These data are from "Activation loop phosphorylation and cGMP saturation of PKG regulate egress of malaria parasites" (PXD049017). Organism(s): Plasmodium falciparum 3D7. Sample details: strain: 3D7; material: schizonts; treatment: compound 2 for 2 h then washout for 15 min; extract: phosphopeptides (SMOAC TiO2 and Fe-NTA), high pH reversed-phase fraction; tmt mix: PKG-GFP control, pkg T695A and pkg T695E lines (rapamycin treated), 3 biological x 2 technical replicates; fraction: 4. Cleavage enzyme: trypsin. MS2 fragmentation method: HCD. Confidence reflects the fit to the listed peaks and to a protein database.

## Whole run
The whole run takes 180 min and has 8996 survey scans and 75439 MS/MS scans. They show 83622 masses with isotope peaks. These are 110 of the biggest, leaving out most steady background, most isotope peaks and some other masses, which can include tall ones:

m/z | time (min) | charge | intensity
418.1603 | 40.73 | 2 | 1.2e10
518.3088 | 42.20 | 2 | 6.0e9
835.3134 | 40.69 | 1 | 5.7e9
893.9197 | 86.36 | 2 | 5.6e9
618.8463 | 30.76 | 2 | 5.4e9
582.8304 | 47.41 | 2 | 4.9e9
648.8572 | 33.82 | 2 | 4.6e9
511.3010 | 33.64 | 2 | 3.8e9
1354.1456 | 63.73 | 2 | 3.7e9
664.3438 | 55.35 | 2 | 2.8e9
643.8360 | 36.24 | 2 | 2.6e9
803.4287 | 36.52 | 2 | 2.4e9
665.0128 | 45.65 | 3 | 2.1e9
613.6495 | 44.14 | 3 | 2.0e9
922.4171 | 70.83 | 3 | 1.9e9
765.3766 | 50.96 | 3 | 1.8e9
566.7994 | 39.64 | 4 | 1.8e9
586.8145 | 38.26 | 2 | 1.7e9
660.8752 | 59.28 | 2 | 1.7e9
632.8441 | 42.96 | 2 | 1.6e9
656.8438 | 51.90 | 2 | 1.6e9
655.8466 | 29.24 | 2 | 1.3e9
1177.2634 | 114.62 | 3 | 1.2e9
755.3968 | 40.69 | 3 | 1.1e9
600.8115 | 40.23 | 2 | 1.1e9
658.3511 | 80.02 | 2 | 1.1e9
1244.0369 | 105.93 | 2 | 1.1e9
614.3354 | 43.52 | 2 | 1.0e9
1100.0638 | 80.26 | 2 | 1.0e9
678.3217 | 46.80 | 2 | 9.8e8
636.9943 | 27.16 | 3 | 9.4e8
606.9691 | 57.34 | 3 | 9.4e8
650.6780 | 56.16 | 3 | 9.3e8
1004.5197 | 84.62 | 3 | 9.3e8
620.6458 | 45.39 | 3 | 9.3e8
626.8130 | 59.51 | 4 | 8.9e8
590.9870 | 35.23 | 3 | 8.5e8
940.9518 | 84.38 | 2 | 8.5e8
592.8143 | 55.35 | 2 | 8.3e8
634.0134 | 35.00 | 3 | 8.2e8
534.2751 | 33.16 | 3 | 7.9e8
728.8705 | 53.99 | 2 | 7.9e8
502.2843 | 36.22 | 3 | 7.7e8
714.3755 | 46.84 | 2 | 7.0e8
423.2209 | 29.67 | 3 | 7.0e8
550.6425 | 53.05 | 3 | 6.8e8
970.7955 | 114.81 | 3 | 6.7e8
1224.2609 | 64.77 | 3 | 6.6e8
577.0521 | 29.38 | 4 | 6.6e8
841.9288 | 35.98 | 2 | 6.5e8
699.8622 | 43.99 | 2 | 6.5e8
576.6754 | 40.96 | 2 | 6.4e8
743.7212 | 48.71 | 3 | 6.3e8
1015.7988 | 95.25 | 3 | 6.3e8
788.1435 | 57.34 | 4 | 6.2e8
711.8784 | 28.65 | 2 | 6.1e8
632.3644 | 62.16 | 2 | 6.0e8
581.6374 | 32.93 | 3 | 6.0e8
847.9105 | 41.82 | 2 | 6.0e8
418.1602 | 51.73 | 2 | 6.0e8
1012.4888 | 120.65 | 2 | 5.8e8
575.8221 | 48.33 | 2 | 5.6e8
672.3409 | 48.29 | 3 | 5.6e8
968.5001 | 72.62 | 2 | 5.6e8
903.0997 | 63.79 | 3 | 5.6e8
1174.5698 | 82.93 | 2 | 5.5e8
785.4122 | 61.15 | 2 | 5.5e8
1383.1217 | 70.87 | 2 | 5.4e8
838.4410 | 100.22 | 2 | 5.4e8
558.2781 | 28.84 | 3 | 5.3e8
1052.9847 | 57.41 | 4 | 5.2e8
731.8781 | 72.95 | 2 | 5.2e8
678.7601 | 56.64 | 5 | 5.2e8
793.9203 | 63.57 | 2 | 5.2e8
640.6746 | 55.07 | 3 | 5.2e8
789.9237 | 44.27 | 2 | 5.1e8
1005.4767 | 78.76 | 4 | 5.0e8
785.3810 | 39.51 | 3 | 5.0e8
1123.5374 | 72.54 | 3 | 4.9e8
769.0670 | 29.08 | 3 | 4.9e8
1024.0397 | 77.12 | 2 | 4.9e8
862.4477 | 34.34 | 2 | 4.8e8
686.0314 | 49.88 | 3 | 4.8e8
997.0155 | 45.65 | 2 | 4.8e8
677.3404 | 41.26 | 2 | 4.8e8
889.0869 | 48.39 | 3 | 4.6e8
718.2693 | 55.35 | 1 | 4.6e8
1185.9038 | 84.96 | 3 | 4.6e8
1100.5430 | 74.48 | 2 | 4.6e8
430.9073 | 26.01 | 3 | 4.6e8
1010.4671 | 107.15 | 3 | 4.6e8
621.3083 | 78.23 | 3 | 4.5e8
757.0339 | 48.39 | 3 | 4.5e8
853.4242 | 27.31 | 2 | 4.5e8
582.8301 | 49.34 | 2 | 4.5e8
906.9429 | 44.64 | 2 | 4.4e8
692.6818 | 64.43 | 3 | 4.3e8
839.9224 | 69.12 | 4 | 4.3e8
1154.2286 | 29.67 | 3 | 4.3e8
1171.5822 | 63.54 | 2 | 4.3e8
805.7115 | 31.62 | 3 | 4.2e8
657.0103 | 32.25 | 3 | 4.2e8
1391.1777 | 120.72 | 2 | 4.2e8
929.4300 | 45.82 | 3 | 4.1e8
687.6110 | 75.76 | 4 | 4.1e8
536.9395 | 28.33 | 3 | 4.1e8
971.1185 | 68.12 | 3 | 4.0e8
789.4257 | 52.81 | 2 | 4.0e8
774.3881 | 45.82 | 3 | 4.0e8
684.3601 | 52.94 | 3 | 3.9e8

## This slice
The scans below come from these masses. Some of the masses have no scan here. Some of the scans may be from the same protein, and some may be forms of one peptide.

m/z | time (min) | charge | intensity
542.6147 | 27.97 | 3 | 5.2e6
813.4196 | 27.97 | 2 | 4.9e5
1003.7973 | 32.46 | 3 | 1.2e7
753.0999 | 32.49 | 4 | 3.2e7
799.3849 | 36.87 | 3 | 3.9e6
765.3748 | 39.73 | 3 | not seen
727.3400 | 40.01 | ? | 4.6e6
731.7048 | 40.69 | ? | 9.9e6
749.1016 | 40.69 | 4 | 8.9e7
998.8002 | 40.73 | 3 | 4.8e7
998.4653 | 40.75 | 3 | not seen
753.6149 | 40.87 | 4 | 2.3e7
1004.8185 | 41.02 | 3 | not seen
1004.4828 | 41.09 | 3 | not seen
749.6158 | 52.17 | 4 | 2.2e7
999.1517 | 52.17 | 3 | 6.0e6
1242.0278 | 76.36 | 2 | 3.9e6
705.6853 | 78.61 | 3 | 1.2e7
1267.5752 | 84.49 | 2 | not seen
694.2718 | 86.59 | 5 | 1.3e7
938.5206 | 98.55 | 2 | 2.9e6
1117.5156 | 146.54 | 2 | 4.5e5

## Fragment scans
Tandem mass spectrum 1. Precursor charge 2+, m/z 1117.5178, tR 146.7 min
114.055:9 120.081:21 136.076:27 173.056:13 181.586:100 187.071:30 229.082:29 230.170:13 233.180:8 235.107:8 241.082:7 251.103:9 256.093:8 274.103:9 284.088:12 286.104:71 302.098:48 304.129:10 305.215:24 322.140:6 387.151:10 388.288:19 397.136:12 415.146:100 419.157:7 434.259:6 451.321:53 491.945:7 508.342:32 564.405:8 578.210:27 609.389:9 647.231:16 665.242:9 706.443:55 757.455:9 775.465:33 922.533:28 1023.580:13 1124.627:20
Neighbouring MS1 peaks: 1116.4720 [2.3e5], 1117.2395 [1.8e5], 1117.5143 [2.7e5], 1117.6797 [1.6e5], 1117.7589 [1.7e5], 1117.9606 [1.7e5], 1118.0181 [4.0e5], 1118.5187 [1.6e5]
Identified fragments:
y1 +K(tmtpro)	451.321
y2 +G	508.342
y3 +T	609.389
y4 +P	706.443
b1 +(ac)-A	114.055
b2 +D	229.082
b3 +G	286.104
b4 +E	415.146
b5 +Y	578.210
b6 +S	665.242
y5-H3PO4	775.465
y6-H3PO4	922.533
y7-H3PO4	1023.580
y8-H3PO4	1124.627
b4-H2O	397.136
b6-H2O	647.231
a4	387.151
DG internal	173.056
GE internal	187.071
SF internal	235.107
YS internal	251.103
DGE-H2O internal	284.088
DGE internal	302.098
SFS-H2O internal	304.129
SFS internal	322.140
imm F	120.081
imm Y	136.076
cleaved tag	305.215
Top hit: (ac)-ADGEYSFSLTTFS(ph)PTGK(tmtpro)
Confidence in the match: confident
Source protein: Proteasome subunit alpha type-2 (PF3D7_0608500, C6KST3)

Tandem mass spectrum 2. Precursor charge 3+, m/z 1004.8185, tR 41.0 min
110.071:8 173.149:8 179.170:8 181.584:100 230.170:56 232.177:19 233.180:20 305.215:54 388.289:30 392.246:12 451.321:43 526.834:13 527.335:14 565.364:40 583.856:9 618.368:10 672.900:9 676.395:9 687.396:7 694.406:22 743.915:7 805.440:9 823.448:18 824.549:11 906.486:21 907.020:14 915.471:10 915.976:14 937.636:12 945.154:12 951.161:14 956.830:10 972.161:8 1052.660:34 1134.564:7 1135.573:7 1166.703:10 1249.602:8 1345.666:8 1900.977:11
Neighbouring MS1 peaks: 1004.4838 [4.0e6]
Identified fragments:
y1 +K(tmtpro)	451.321
y2 +N	565.364
y3 +E	694.406
y4 +E	823.448
b1 +(tmtpro)-S	392.246
b2 +K(tmtpro)	824.549
b3 +L	937.636
b4 +D	1052.660
b4^2	526.834
b5 +N	1166.703
b5^2	583.856
y3-H2O	676.395
y4-H2O	805.440
y5-CH4SO	906.486
y7-CH4SO	1134.564
y8-CH4SO	1249.602
b6-H3PO4^2	618.368
b8-H3PO4^2	743.915
b11-H3PO4^2	915.471
imm H	110.071
cleaved tag	305.215
b4^2 M+1	527.335
b11-H3PO4^2 M+1	915.976
y7-CH4SO M+1	1135.573
Top hit: (tmtpro)-SK(tmtpro)LDNS(ph)HNNDNNM(ox)EENK(tmtpro) picked at isotope +1
Confidence in the match: probable
Source protein: Zinc finger protein, putative (PF3D7_1468900, Q8IKE8)

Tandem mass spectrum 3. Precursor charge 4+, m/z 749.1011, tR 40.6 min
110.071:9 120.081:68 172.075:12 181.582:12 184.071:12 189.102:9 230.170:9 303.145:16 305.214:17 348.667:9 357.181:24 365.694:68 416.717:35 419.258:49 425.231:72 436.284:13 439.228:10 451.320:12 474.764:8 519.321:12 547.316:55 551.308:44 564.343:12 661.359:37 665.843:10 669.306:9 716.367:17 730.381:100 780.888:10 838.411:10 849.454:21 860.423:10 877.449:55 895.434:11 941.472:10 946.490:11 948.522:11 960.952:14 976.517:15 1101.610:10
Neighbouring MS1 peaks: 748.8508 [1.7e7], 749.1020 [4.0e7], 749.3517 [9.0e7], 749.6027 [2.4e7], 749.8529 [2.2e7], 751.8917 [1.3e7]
Identified fragments:
y1 +K(tmtpro)	451.320
y6	1101.610
y6^2	551.308
y8^2 +ND	665.843
y9^2 +T	716.367
y10^2 +E	780.888
b1 +(tmtpro)-N	419.258
b2 +Q	547.316
b3 +N	661.359
b4-H3PO4	730.381
b5-H3PO4	877.449
b6-H3PO4	976.517
a2	519.321
imm H	110.071
imm F	120.081
cleaved tag	305.214
Top hit: (tmtpro)-NQNS(ph)FVMNNETNDHNENRK(tmtpro)
Confidence in the match: confident
Source protein: Zinc finger protein, putative (PF3D7_1468900, Q8IKE8)

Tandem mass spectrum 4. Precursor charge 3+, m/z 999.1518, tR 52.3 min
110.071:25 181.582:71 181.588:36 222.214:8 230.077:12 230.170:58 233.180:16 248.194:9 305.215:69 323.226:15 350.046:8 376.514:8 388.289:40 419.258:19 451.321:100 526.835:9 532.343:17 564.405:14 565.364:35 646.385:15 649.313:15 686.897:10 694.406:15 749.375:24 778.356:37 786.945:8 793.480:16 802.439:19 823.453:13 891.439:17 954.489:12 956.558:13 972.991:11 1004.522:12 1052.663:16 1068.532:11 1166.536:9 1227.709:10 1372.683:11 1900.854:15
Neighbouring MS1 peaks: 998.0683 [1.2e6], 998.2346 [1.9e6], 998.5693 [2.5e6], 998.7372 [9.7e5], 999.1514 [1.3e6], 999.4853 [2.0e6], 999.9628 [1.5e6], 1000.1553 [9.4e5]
Identified fragments:
y1 +K(tmtpro)	451.321
y2 +N	565.364
y3 +E	694.406
y4 +E	823.453
y5 +M	954.489
y6 +N	1068.532
b4	1052.663
b4^2	526.835
b7-H3PO4^2	686.897
imm H	110.071
cleaved tag	305.215
Top hit: (tmtpro)-SK(tmtpro)LDNS(ph)HNNDNNMEENK(tmtpro)
Confidence in the match: confident
Source protein: Zinc finger protein, putative (PF3D7_1468900, Q8IKE8)

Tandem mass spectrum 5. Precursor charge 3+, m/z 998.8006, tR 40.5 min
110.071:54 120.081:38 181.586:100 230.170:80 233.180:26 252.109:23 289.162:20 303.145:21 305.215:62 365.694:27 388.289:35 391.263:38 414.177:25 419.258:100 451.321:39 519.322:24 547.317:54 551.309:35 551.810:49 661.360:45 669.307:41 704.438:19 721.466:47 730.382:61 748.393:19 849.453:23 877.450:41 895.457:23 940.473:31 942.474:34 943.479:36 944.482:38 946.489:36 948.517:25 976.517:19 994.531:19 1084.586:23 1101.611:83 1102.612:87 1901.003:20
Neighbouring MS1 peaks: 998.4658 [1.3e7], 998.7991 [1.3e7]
Identified fragments:
y1 +K(tmtpro)	451.321
y3 +NR	721.466
y6 +HNE	1101.611
y6^2	551.309
b1 +(tmtpro)-N	419.258
b2 +Q	547.317
b3 +N	661.360
b4 +S	748.393
b5 +F	895.457
b6 +V	994.531
y3-NH3	704.438
y6-NH3	1084.586
b4-H2O	730.382
b5-H2O	877.450
b6-H2O	976.517
a1	391.263
a2	519.322
HN internal	252.109
imm H	110.071
imm F	120.081
cleaved tag	305.215
y6^2 M+1	551.810
y6 M+1	1102.612
Top hit: (tmtpro)-NQNSFVMNNET(ph)NDHNENRK(tmtpro) picked at isotope +1
Confidence in the match: probable
Source protein: Zinc finger protein, putative (PF3D7_1468900, Q8IKE8)

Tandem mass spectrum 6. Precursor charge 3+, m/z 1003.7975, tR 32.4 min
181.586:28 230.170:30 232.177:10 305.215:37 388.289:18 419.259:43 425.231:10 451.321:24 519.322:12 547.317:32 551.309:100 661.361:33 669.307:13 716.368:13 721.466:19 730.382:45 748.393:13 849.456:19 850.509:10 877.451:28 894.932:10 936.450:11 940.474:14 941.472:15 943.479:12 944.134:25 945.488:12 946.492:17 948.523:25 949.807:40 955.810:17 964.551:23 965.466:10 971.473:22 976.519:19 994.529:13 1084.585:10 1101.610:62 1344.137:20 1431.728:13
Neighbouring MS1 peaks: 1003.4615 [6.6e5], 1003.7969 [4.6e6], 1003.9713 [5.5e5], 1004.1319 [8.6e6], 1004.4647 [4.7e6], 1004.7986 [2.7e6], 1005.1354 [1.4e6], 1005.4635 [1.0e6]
Relative to scan 3, the neutral mass is about 16.00 Da heavier. The peaks in common include scan 3's b1, b2, b3, y1, y6, y6^2 and y9^2.
Identified fragments:
y1 +K(tmtpro)	451.321
y3 +NR	721.466
y4 +E	850.509
y5 +N	964.551
y6 +H	1101.610
y6^2	551.309
y9 +TND	1431.728
y9^2	716.368
y12^2 +NNE	894.932
b1 +(tmtpro)-N	419.259
b2 +Q	547.317
b3 +N	661.361
y6-NH3	1084.585
b4-H3PO4	730.382
b5-H3PO4	877.451
b6-H3PO4	976.519
a2	519.322
cleaved tag	305.215
Top hit: (tmtpro)-NQNS(ph)FVM(ox)NNETNDHNENRK(tmtpro)
Confidence in the match: confident
Source protein: Zinc finger protein, putative (PF3D7_1468900, Q8IKE8)

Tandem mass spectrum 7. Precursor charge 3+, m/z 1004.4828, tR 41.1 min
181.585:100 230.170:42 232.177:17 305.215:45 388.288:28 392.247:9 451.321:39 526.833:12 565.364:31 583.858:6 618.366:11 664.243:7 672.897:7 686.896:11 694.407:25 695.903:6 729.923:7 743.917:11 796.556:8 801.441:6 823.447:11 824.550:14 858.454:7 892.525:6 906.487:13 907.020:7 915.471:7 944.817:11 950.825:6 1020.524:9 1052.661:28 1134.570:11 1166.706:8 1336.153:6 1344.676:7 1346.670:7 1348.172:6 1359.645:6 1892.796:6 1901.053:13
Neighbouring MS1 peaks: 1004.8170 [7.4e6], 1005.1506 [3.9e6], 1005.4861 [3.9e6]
Against scan 4, this peptide measures about 15.99 Da heavier. The peaks in common include scan 4's b4, b4^2, y1, y2, y3 and y4.
Identified fragments:
y1 +K(tmtpro)	451.321
y2 +N	565.364
y3 +E	694.407
y4 +E	823.447
b1 +(tmtpro)-S	392.247
b2 +K(tmtpro)	824.550
b4 +LD	1052.661
b4^2	526.833
b5 +N	1166.706
b5^2	583.858
y5-CH4SO	906.487
y6-CH4SO	1020.524
y7-CH4SO	1134.570
b6-H3PO4^2	618.366
b7-H3PO4^2	686.896
b8-H3PO4^2	743.917
b10-H3PO4^2	858.454
b11-H3PO4^2	915.471
a2	796.556
cleaved tag	305.215
Top hit: (tmtpro)-SK(tmtpro)LDNS(ph)HNNDNNM(ox)EENK(tmtpro)
Confidence in the match: confident
Source protein: Zinc finger protein, putative (PF3D7_1468900, Q8IKE8)

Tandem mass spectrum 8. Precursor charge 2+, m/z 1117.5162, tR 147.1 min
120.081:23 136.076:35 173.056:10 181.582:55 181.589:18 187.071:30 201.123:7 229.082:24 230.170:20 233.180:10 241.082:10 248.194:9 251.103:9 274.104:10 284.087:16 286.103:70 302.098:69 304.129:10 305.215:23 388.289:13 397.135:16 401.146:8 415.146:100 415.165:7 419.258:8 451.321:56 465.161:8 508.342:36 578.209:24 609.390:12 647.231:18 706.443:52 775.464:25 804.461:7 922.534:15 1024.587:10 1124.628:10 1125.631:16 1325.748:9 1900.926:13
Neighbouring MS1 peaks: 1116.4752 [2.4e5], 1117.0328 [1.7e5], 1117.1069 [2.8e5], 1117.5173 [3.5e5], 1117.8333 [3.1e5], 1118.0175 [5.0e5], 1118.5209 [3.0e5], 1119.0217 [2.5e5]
Same precursor as scan 1 and at about the same time. The peaks in common include that scan's b2, b3, b4, b5, y1, y2, y3 and y4.
Identified fragments:
y1 +K(tmtpro)	451.321
y2 +G	508.342
y3 +T	609.390
y4 +P	706.443
b2 +(ac)-AD	229.082
b3 +G	286.103
b4 +E	415.146
b5 +Y	578.209
y5-H3PO4	775.464
y6-H3PO4	922.534
y8-H3PO4	1124.628
b4-H2O	397.135
b6-H2O	647.231
DG internal	173.056
GE internal	187.071
SL internal	201.123
YS internal	251.103
DGE-H2O internal	284.087
DGE internal	302.098
DGEY internal	465.161
imm F	120.081
imm Y	136.076
cleaved tag	305.215
Top hit: (ac)-ADGEYSFSLTTFS(ph)PTGK(tmtpro)
Confidence in the match: confident
Source protein: Proteasome subunit alpha type-2 (PF3D7_0608500, C6KST3)

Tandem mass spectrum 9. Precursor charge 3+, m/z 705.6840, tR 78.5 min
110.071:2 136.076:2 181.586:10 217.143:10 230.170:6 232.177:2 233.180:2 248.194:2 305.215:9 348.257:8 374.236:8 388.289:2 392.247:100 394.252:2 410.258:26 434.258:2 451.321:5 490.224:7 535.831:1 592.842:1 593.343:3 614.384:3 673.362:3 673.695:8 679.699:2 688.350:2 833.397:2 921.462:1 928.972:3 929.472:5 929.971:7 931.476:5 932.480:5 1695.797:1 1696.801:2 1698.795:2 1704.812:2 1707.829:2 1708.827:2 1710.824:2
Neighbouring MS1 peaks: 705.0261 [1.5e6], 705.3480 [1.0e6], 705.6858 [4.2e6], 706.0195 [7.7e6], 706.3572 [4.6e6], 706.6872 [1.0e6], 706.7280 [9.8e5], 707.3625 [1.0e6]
Identified fragments:
y1 +K(tmtpro)	451.321
y2 +Y	614.384
y6^2	592.842
b1 +(tmtpro)-E	434.258
b5-H3PO4	833.397
imm Y	136.076
cleaved tag	305.215
Top hit: (tmtpro)-ETNS(ph)DDRWLYK(tmtpro)
Confidence in the match: possible
Other candidates: (tmtpro)-ET(ph)NSDDRWLYK(tmtpro) [possible]
The fragments leave the site open.
Source protein: Potassium channel domain-containing protein (PF3D7_1436100, Q8ILA3)

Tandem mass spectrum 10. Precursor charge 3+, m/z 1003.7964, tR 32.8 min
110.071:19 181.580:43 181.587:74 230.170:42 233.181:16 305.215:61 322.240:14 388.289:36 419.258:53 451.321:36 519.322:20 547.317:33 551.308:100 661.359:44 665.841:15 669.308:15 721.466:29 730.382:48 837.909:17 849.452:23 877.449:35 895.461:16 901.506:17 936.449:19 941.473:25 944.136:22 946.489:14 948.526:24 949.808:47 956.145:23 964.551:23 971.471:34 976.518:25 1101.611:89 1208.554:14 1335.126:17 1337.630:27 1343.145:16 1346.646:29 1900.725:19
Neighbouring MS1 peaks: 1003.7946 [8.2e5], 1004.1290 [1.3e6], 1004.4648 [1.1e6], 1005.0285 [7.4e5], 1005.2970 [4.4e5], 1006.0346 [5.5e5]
The same precursor as scan 6 and at about the same time. Recurring here: scan 6's b1, b2, b3, y1, y3, y5, y6 and y6^2.
Identified fragments:
y1 +K(tmtpro)	451.321
y3 +NR	721.466
y5 +NE	964.551
y6 +H	1101.611
y6^2	551.308
y8^2 +ND	665.841
y11^2 +NET	837.909
b1 +(tmtpro)-N	419.258
b2 +Q	547.317
b3 +N	661.359
b4-H3PO4	730.382
b5-H3PO4	877.449
b6-H3PO4	976.518
a2	519.322
imm H	110.071
cleaved tag	305.215
Top hit: (tmtpro)-NQNS(ph)FVM(ox)NNETNDHNENRK(tmtpro)
Confidence in the match: probable
Other candidates: (tmtpro)-NQNSFVM(ox)NNET(ph)NDHNENRK(tmtpro) [unlikely]
The fragments leave the site open.
Source protein: Zinc finger protein, putative (PF3D7_1468900, Q8IKE8)

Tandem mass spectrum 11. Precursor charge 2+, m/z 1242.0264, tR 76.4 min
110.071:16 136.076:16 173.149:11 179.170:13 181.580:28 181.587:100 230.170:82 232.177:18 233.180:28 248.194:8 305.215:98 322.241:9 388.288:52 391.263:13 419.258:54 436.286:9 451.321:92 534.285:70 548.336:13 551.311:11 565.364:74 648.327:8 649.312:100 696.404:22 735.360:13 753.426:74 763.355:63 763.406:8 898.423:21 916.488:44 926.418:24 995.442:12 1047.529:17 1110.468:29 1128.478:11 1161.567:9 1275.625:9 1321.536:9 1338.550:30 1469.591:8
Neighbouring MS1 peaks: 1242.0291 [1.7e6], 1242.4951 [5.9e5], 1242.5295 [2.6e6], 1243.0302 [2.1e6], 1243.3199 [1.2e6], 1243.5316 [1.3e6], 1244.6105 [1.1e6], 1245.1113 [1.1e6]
Identified fragments:
y1 +K(tmtpro)	451.321
y2 +N	565.364
y3 +M	696.404
y4 +G	753.426
y5 +Y	916.488
y6 +M	1047.529
y7 +N	1161.567
y8 +N	1275.625
b1 +(tmtpro)-N	419.258
b2 +D	534.285
b3 +D	649.312
b4 +N	763.355
b5 +Y	926.418
y2-NH3	548.336
b6-H3PO4	995.442
b7-H3PO4	1110.468
b9-H3PO4	1338.550
b10-H3PO4	1469.591
a1	391.263
a4	735.360
a5	898.423
imm Y	136.076
cleaved tag	305.215
Top hit: (tmtpro)-NDDNYS(ph)DNNMYGMNK(tmtpro)
Confidence in the match: confident
Source protein: Potassium channel domain-containing protein (PF3D7_1436100, Q8ILA3)

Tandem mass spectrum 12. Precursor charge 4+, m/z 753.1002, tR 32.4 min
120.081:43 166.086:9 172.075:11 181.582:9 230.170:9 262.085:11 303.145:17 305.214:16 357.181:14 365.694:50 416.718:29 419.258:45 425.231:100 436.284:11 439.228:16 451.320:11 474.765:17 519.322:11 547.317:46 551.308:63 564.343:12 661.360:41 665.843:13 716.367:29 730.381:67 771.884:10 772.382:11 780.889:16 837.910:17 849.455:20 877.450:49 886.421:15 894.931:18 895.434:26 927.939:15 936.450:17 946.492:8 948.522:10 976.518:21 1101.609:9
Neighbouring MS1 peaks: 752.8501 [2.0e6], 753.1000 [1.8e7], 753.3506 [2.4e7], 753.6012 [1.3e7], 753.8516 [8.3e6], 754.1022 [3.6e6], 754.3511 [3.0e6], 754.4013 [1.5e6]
The same neutral mass as scan 6, in a different charge state and at about the same time. Shared peaks include that scan's b1, b2, b3, y1, y6, y6^2, y9^2 and y12^2.
Identified fragments:
y1 +K(tmtpro)	451.320
y6	1101.609
y6^2	551.308
y8^2 +ND	665.843
y9^2 +T	716.367
y10^2 +E	780.889
y11^2 +N	837.910
y12^2 +N	894.931
b1 +(tmtpro)-N	419.258
b2 +Q	547.317
b3 +N	661.360
y10-H2O^2	771.884
y10-NH3^2	772.382
y12-NH3^2	886.421
b4-H3PO4	730.381
b5-H3PO4	877.450
b6-H3PO4	976.518
a2	519.322
M(ox)N internal	262.085
imm F	120.081
cleaved tag	305.214
y12^2 M+1	895.434
Top hit: (tmtpro)-NQNS(ph)FVM(ox)NNETNDHNENRK(tmtpro)
Confidence in the match: confident
Source protein: Zinc finger protein, putative (PF3D7_1468900, Q8IKE8)

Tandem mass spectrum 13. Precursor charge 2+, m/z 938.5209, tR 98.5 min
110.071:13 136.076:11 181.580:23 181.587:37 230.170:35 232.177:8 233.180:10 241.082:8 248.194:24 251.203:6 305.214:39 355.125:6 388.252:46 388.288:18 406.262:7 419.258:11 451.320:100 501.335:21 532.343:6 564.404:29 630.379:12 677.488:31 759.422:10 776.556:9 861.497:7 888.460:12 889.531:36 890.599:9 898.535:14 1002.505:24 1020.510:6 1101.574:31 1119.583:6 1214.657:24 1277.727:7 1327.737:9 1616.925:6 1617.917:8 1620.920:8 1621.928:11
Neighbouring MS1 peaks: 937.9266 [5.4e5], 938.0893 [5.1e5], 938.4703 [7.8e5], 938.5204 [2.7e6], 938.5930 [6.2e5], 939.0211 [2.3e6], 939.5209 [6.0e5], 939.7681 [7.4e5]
Identified fragments:
y1 +K(tmtpro)	451.320
y2 +I	564.404
y3 +L	677.488
y4 +V	776.556
y5 +N	890.599
y8 +EEE	1277.727
b2-H3PO4	501.335
b3-H3PO4	630.379
b4-H3PO4	759.422
b5-H3PO4	888.460
b6-H3PO4	1002.505
b7-H3PO4	1101.574
b8-H3PO4	1214.657
b9-H3PO4	1327.737
prec-H3PO4^2	889.531
cleaved tag	305.214
Top hit: (tmtpro)-T(ph)IEEENVLIK(tmtpro)
Confidence in the match: confident
Source protein: Zinc finger protein, putative (PF3D7_1468900, Q8IKE8)

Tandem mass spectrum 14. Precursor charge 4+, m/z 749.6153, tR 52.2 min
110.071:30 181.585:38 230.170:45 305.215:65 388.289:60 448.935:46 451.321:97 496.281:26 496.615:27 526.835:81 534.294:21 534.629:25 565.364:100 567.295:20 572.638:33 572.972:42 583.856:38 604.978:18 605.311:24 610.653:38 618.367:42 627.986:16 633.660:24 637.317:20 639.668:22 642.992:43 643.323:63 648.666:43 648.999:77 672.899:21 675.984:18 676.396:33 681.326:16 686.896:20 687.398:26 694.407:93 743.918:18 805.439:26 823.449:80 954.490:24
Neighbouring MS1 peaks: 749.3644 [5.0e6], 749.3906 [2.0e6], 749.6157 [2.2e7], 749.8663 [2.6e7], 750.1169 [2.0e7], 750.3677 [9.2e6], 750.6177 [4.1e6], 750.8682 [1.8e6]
Same neutral mass as scan 4, in a different charge state and at about the same time. Recurring here: that scan's b4^2, y1, y2, y3, y4 and y5.
Identified fragments:
y1 +K(tmtpro)	451.321
y2 +N	565.364
y3 +E	694.407
y4 +E	823.449
y5 +M	954.490
b4^2	526.835
b5^2 +N	583.856
b12^3	681.326
y3-H2O	676.396
y4-H2O	805.439
b6-H3PO4^2	618.367
b7-H3PO4^2	686.896
b8-H3PO4^2	743.918
imm H	110.071
cleaved tag	305.215
b7-H3PO4^2 M+1	687.398
Top hit: (tmtpro)-SK(tmtpro)LDNS(ph)HNNDNNMEENK(tmtpro)
Confidence in the match: confident
Source protein: Zinc finger protein, putative (PF3D7_1468900, Q8IKE8)

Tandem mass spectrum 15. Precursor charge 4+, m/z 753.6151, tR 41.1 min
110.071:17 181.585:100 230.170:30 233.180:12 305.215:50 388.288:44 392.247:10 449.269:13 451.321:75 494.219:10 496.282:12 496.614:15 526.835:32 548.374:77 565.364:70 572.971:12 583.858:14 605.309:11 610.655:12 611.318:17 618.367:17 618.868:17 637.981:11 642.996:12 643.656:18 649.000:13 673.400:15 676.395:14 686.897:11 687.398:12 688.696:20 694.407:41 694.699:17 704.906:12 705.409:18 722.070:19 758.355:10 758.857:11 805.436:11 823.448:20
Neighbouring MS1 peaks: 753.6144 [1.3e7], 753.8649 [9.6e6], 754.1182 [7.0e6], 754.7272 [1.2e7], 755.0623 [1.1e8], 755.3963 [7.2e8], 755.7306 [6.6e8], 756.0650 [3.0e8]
The same neutral mass as scan 7, in a different charge state and at about the same time. Recurring here: scan 7's b1, b4^2, b5^2, y1, y2, y3 and y4.
Identified fragments:
y1 +K(tmtpro)	451.321
y2 +N	565.364
y3 +E	694.407
y4 +E	823.448
b1 +(tmtpro)-S	392.247
b4^2 +K(tmtpro)LD	526.835
b5^2 +N	583.858
y3-H2O	676.395
y4-H2O	805.436
b6-H3PO4^2	618.367
b7-H3PO4^2	686.897
imm H	110.071
cleaved tag	305.215
b6-H3PO4^2 M+1	618.868
b7-H3PO4^2 M+1	687.398
Top hit: (tmtpro)-SK(tmtpro)LDNS(ph)HNNDNNM(ox)EENK(tmtpro)
Confidence in the match: confident
Source protein: Zinc finger protein, putative (PF3D7_1468900, Q8IKE8)

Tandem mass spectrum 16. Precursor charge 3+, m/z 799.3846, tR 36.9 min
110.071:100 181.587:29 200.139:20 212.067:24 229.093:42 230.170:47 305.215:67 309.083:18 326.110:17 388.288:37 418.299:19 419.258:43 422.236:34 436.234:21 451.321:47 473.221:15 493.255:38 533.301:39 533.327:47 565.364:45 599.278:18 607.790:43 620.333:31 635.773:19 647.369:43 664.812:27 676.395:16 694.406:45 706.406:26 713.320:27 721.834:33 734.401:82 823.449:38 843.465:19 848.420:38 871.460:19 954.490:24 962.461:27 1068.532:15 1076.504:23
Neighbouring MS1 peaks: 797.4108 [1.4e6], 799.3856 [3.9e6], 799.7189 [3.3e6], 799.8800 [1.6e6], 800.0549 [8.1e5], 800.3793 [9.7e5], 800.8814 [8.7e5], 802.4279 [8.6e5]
Relative to scan 14, the neutral mass is about 599.30 Da lighter. The peaks in common include scan 14's y1, y2, y3, y4 and y5.
Identified fragments:
y1 +K(tmtpro)	451.321
y2 +N	565.364
y3 +E	694.406
y4 +E	823.449
y5 +M	954.490
y6 +N	1068.532
b1 +(tmtpro)-L	418.299
b2 +D	533.327
b3 +N	647.369
b4 +S	734.401
b5 +H	871.460
b5^2	436.234
b6^2 +N	493.255
b8^2 +ND	607.790
b9^2 +N	664.812
b10^2 +N	721.834
y3-H2O	676.395
b8-NH3^2	599.278
b10-NH3^2	713.320
a4	706.406
a5	843.465
NN internal	229.093
imm H	110.071
cleaved tag	305.215
Top hit: (tmtpro)-LDNSHNNDNNMEENK(tmtpro)
Confidence in the match: confident
Source protein: Zinc finger protein, putative (PF3D7_1468900, Q8IKE8)

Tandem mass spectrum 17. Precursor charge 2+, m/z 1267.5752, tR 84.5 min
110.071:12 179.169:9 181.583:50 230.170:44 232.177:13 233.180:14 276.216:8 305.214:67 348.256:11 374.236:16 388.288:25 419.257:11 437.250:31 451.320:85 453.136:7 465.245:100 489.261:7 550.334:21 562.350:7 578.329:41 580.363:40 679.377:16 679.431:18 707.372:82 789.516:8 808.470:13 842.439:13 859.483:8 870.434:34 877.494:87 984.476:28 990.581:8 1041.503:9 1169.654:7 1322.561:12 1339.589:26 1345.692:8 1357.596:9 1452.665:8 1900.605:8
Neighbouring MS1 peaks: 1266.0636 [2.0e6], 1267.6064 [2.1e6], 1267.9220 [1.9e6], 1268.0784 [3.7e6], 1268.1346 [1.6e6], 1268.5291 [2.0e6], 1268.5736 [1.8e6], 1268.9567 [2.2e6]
Identified fragments: nothing assigned
Top hit: no reliable match

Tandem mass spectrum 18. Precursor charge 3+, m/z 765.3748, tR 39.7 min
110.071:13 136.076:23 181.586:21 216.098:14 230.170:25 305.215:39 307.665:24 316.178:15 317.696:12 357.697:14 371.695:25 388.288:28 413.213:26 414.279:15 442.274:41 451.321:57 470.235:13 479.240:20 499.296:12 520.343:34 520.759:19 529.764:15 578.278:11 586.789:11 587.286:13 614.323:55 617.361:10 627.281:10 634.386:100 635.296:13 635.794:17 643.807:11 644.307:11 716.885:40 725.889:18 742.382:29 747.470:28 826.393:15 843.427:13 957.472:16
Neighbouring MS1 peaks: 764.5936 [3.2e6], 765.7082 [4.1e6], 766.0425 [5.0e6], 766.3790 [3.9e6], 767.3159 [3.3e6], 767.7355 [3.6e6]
Identified fragments:
y1 +K(tmtpro)	451.321
b1 +(tmtpro)-H	442.274
b2 +G	499.296
b3 +D	614.323
b3^2	307.665
b4 +Q	742.382
b4^2	371.695
b5 +T	843.427
b6 +N	957.472
b6^2	479.240
b7^2 +T	529.764
b8^2 +N	586.789
b9^2 +N	643.807
y2-H3PO4	520.343
y3-H3PO4	634.386
y3-H3PO4^2	317.696
y4-H3PO4	747.470
b5-H2O^2	413.213
b6-H2O^2	470.235
b7-H2O^2	520.759
b8-NH3^2	578.278
b9-NH3^2	635.296
a1	414.279
TN internal	216.098
imm H	110.071
imm Y	136.076
cleaved tag	305.215
b8^2 M+1	587.286
b9-NH3^2 M+1	635.794
b9^2 M+1	644.307
Top hit: (tmtpro)-HGDQTNTNNYINS(ph)K(tmtpro)
Confidence in the match: confident
Source protein: Potassium channel domain-containing protein (PF3D7_1436100, Q8ILA3)

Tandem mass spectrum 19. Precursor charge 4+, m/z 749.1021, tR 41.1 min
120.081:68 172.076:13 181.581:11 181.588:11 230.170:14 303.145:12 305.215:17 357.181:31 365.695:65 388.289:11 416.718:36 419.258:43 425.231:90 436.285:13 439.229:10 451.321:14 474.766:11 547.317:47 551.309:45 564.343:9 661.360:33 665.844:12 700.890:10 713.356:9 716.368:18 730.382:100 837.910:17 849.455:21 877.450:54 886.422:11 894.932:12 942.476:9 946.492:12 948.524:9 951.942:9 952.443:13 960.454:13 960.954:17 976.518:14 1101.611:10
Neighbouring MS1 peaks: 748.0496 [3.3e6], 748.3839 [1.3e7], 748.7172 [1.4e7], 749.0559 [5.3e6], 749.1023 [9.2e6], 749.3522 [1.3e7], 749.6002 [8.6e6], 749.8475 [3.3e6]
Same precursor as scan 3 and at about the same time. Recurring here: that scan's b1, b2, b3, y1, y6, y6^2, y8^2 and y9^2.
Identified fragments:
y1 +K(tmtpro)	451.321
y6	1101.611
y6^2	551.309
y8^2 +ND	665.844
y9^2 +T	716.368
y11^2 +NE	837.910
y12^2 +N	894.932
y13^2 +M	960.454
b1 +(tmtpro)-N	419.258
b2 +Q	547.317
b3 +N	661.360
y12-NH3^2	886.422
y13-NH3^2	951.942
b4-H3PO4	730.382
b5-H3PO4	877.450
b6-H3PO4	976.518
imm F	120.081
cleaved tag	305.215
y13-NH3^2 M+1	952.443
y13^2 M+1	960.954
Top hit: (tmtpro)-NQNS(ph)FVMNNETNDHNENRK(tmtpro)
Confidence in the match: confident
Source protein: Zinc finger protein, putative (PF3D7_1468900, Q8IKE8)

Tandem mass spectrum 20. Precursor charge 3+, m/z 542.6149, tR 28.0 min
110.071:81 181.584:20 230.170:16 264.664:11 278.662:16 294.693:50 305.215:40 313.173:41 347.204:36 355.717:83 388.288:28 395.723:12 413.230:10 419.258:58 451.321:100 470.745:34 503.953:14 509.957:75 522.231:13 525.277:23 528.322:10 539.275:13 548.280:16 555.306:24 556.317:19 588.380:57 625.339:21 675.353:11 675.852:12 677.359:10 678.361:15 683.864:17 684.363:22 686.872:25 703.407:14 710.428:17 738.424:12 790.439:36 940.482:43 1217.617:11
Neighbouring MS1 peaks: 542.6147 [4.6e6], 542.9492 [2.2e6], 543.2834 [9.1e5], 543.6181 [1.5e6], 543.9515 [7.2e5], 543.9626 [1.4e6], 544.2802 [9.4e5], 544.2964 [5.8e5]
Identified fragments:
y1 +K(tmtpro)	451.321
y2 +H	588.380
y2^2	294.693
y3 +D	703.407
y4 +S	790.439
y4^2	395.723
b1 +(tmtpro)-N	419.258
b2 +H	556.317
b2^2	278.662
y7-H3PO4^2	555.306
b3-H3PO4	625.339
b3-H3PO4^2	313.173
b4-H3PO4	738.424
b5-H3PO4^2	413.230
b6-H3PO4	940.482
b6-H3PO4^2	470.745
b7-H3PO4^2	539.275
a2	528.322
prec-H3PO4^3	509.957
imm H	110.071
cleaved tag	305.215
Top hit: (tmtpro)-NHS(ph)ISDHK(tmtpro)
Confidence in the match: confident
Source protein: Potassium channel domain-containing protein (PF3D7_1436100, Q8ILA3)

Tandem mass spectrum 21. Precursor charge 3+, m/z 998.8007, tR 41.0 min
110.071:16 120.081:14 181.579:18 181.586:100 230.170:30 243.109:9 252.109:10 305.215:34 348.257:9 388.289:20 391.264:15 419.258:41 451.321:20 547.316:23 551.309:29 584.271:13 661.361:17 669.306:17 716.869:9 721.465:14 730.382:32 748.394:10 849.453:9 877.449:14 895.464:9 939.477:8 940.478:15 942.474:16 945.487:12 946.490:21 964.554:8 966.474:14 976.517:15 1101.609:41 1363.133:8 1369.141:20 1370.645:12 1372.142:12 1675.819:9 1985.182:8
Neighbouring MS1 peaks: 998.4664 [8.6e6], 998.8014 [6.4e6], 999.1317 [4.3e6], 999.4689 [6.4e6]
Identified fragments:
y1 +K(tmtpro)	451.321
y3 +NR	721.465
y5 +NE	964.554
y6 +H	1101.609
y6^2	551.309
b1 +(tmtpro)-N	419.258
b2 +Q	547.316
b3 +N	661.361
b4 +S	748.394
b5 +F	895.464
b4-H2O	730.382
b5-H2O	877.449
b6-H2O	976.517
a1	391.264
QN internal	243.109
HN internal	252.109
imm H	110.071
imm F	120.081
cleaved tag	305.215
Top hit: (tmtpro)-NQNSFVMNNET(ph)NDHNENRK(tmtpro) picked at isotope +1
Confidence in the match: probable
Other candidates: (tmtpro)-NQNS(ph)FVMNNETNDHNENRK(tmtpro) picked at isotope +1 [unlikely]
The fragments leave the site open.
Source protein: Zinc finger protein, putative (PF3D7_1468900, Q8IKE8)

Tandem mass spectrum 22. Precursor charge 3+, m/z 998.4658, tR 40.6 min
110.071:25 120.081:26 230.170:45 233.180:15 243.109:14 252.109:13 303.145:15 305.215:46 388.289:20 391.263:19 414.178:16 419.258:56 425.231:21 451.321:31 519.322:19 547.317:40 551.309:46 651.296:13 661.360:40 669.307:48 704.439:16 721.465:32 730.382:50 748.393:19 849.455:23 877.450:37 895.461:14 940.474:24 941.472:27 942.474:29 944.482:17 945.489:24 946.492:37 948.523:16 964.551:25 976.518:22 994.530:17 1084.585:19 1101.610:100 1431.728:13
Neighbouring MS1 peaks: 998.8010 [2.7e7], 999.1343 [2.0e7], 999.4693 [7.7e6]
The same neutral mass as scan 3, in a different charge state and at about the same time. A modification may sit on another residue here, which would move the fragments between the two sites. The peaks in common include scan 3's b1, b2, b3, y1, y6 and y6^2.
Identified fragments:
y1 +K(tmtpro)	451.321
y3 +NR	721.465
y5 +NE	964.551
y6 +H	1101.610
y6^2	551.309
b1 +(tmtpro)-N	419.258
b2 +Q	547.317
b3 +N	661.360
b4 +S	748.393
b5 +F	895.461
b6 +V	994.530
y3-NH3	704.439
y6-NH3	1084.585
b4-H2O	730.382
b5-H2O	877.450
b6-H2O	976.518
a1	391.263
a2	519.322
QN internal	243.109
HN internal	252.109
imm H	110.071
imm F	120.081
cleaved tag	305.215
Top hit: (tmtpro)-NQNSFVMNNET(ph)NDHNENRK(tmtpro)
Confidence in the match: confident
Source protein: Zinc finger protein, putative (PF3D7_1468900, Q8IKE8)

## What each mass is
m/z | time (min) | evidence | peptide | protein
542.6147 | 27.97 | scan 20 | (tmtpro)-NHS(ph)ISDHK(tmtpro) | Potassium channel domain-containing protein (Q8ILA3)
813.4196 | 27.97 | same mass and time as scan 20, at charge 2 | (tmtpro)-NHS(ph)ISDHK(tmtpro) | Potassium channel domain-containing protein (Q8ILA3)
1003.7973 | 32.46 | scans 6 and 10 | (tmtpro)-NQNS(ph)FVM(ox)NNETNDHNENRK(tmtpro) | Zinc finger protein, putative (Q8IKE8)
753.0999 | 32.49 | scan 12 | (tmtpro)-NQNS(ph)FVM(ox)NNETNDHNENRK(tmtpro) | Zinc finger protein, putative (Q8IKE8)
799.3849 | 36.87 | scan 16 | (tmtpro)-LDNSHNNDNNMEENK(tmtpro) | Zinc finger protein, putative (Q8IKE8)
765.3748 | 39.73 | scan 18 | (tmtpro)-HGDQTNTNNYINS(ph)K(tmtpro) | Potassium channel domain-containing protein (Q8ILA3)
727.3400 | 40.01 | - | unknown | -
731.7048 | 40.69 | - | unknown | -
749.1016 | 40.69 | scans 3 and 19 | (tmtpro)-NQNS(ph)FVMNNETNDHNENRK(tmtpro) | Zinc finger protein, putative (Q8IKE8)
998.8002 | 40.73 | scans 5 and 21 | (tmtpro)-NQNSFVMNNET(ph)NDHNENRK(tmtpro) picked at isotope +1 | Zinc finger protein, putative (Q8IKE8)
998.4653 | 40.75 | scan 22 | (tmtpro)-NQNSFVMNNET(ph)NDHNENRK(tmtpro) | Zinc finger protein, putative (Q8IKE8)
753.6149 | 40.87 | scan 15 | (tmtpro)-SK(tmtpro)LDNS(ph)HNNDNNM(ox)EENK(tmtpro) | Zinc finger protein, putative (Q8IKE8)
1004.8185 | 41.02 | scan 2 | (tmtpro)-SK(tmtpro)LDNS(ph)HNNDNNM(ox)EENK(tmtpro) picked at isotope +1 | Zinc finger protein, putative (Q8IKE8)
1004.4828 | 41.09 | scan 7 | (tmtpro)-SK(tmtpro)LDNS(ph)HNNDNNM(ox)EENK(tmtpro) | Zinc finger protein, putative (Q8IKE8)
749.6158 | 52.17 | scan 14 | (tmtpro)-SK(tmtpro)LDNS(ph)HNNDNNMEENK(tmtpro) | Zinc finger protein, putative (Q8IKE8)
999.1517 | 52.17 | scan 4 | (tmtpro)-SK(tmtpro)LDNS(ph)HNNDNNMEENK(tmtpro) | Zinc finger protein, putative (Q8IKE8)
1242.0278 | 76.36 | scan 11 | (tmtpro)-NDDNYS(ph)DNNMYGMNK(tmtpro) | Potassium channel domain-containing protein (Q8ILA3)
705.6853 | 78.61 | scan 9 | (tmtpro)-ETNS(ph)DDRWLYK(tmtpro) (site uncertain) | Potassium channel domain-containing protein (Q8ILA3)
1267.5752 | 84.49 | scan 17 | unknown | -
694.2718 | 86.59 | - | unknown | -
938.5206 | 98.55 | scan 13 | (tmtpro)-T(ph)IEEENVLIK(tmtpro) | Zinc finger protein, putative (Q8IKE8)
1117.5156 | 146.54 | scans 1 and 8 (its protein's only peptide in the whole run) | (ac)-ADGEYSFSLTTFS(ph)PTGK(tmtpro) | Proteasome subunit alpha type-2 (C6KST3) (rests on one peptide)

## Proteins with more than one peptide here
- Scans 2, 3, 4, 5, 6, 7, 10, 12, 13, 14, 15, 16, 19, 21 and 22: 4 peptides of Zinc finger protein, putative (PF3D7_1468900, Q8IKE8). These scans cover residues 17-26, 196-212 and 582-600 of its 813 residues.
- Scans 9, 11, 18 and 20: 4 peptides of Potassium channel domain-containing protein (PF3D7_1436100, Q8ILA3). These scans cover residues 150-163, 196-210, 1048-1058 and 1464-1471 of its 1949 residues.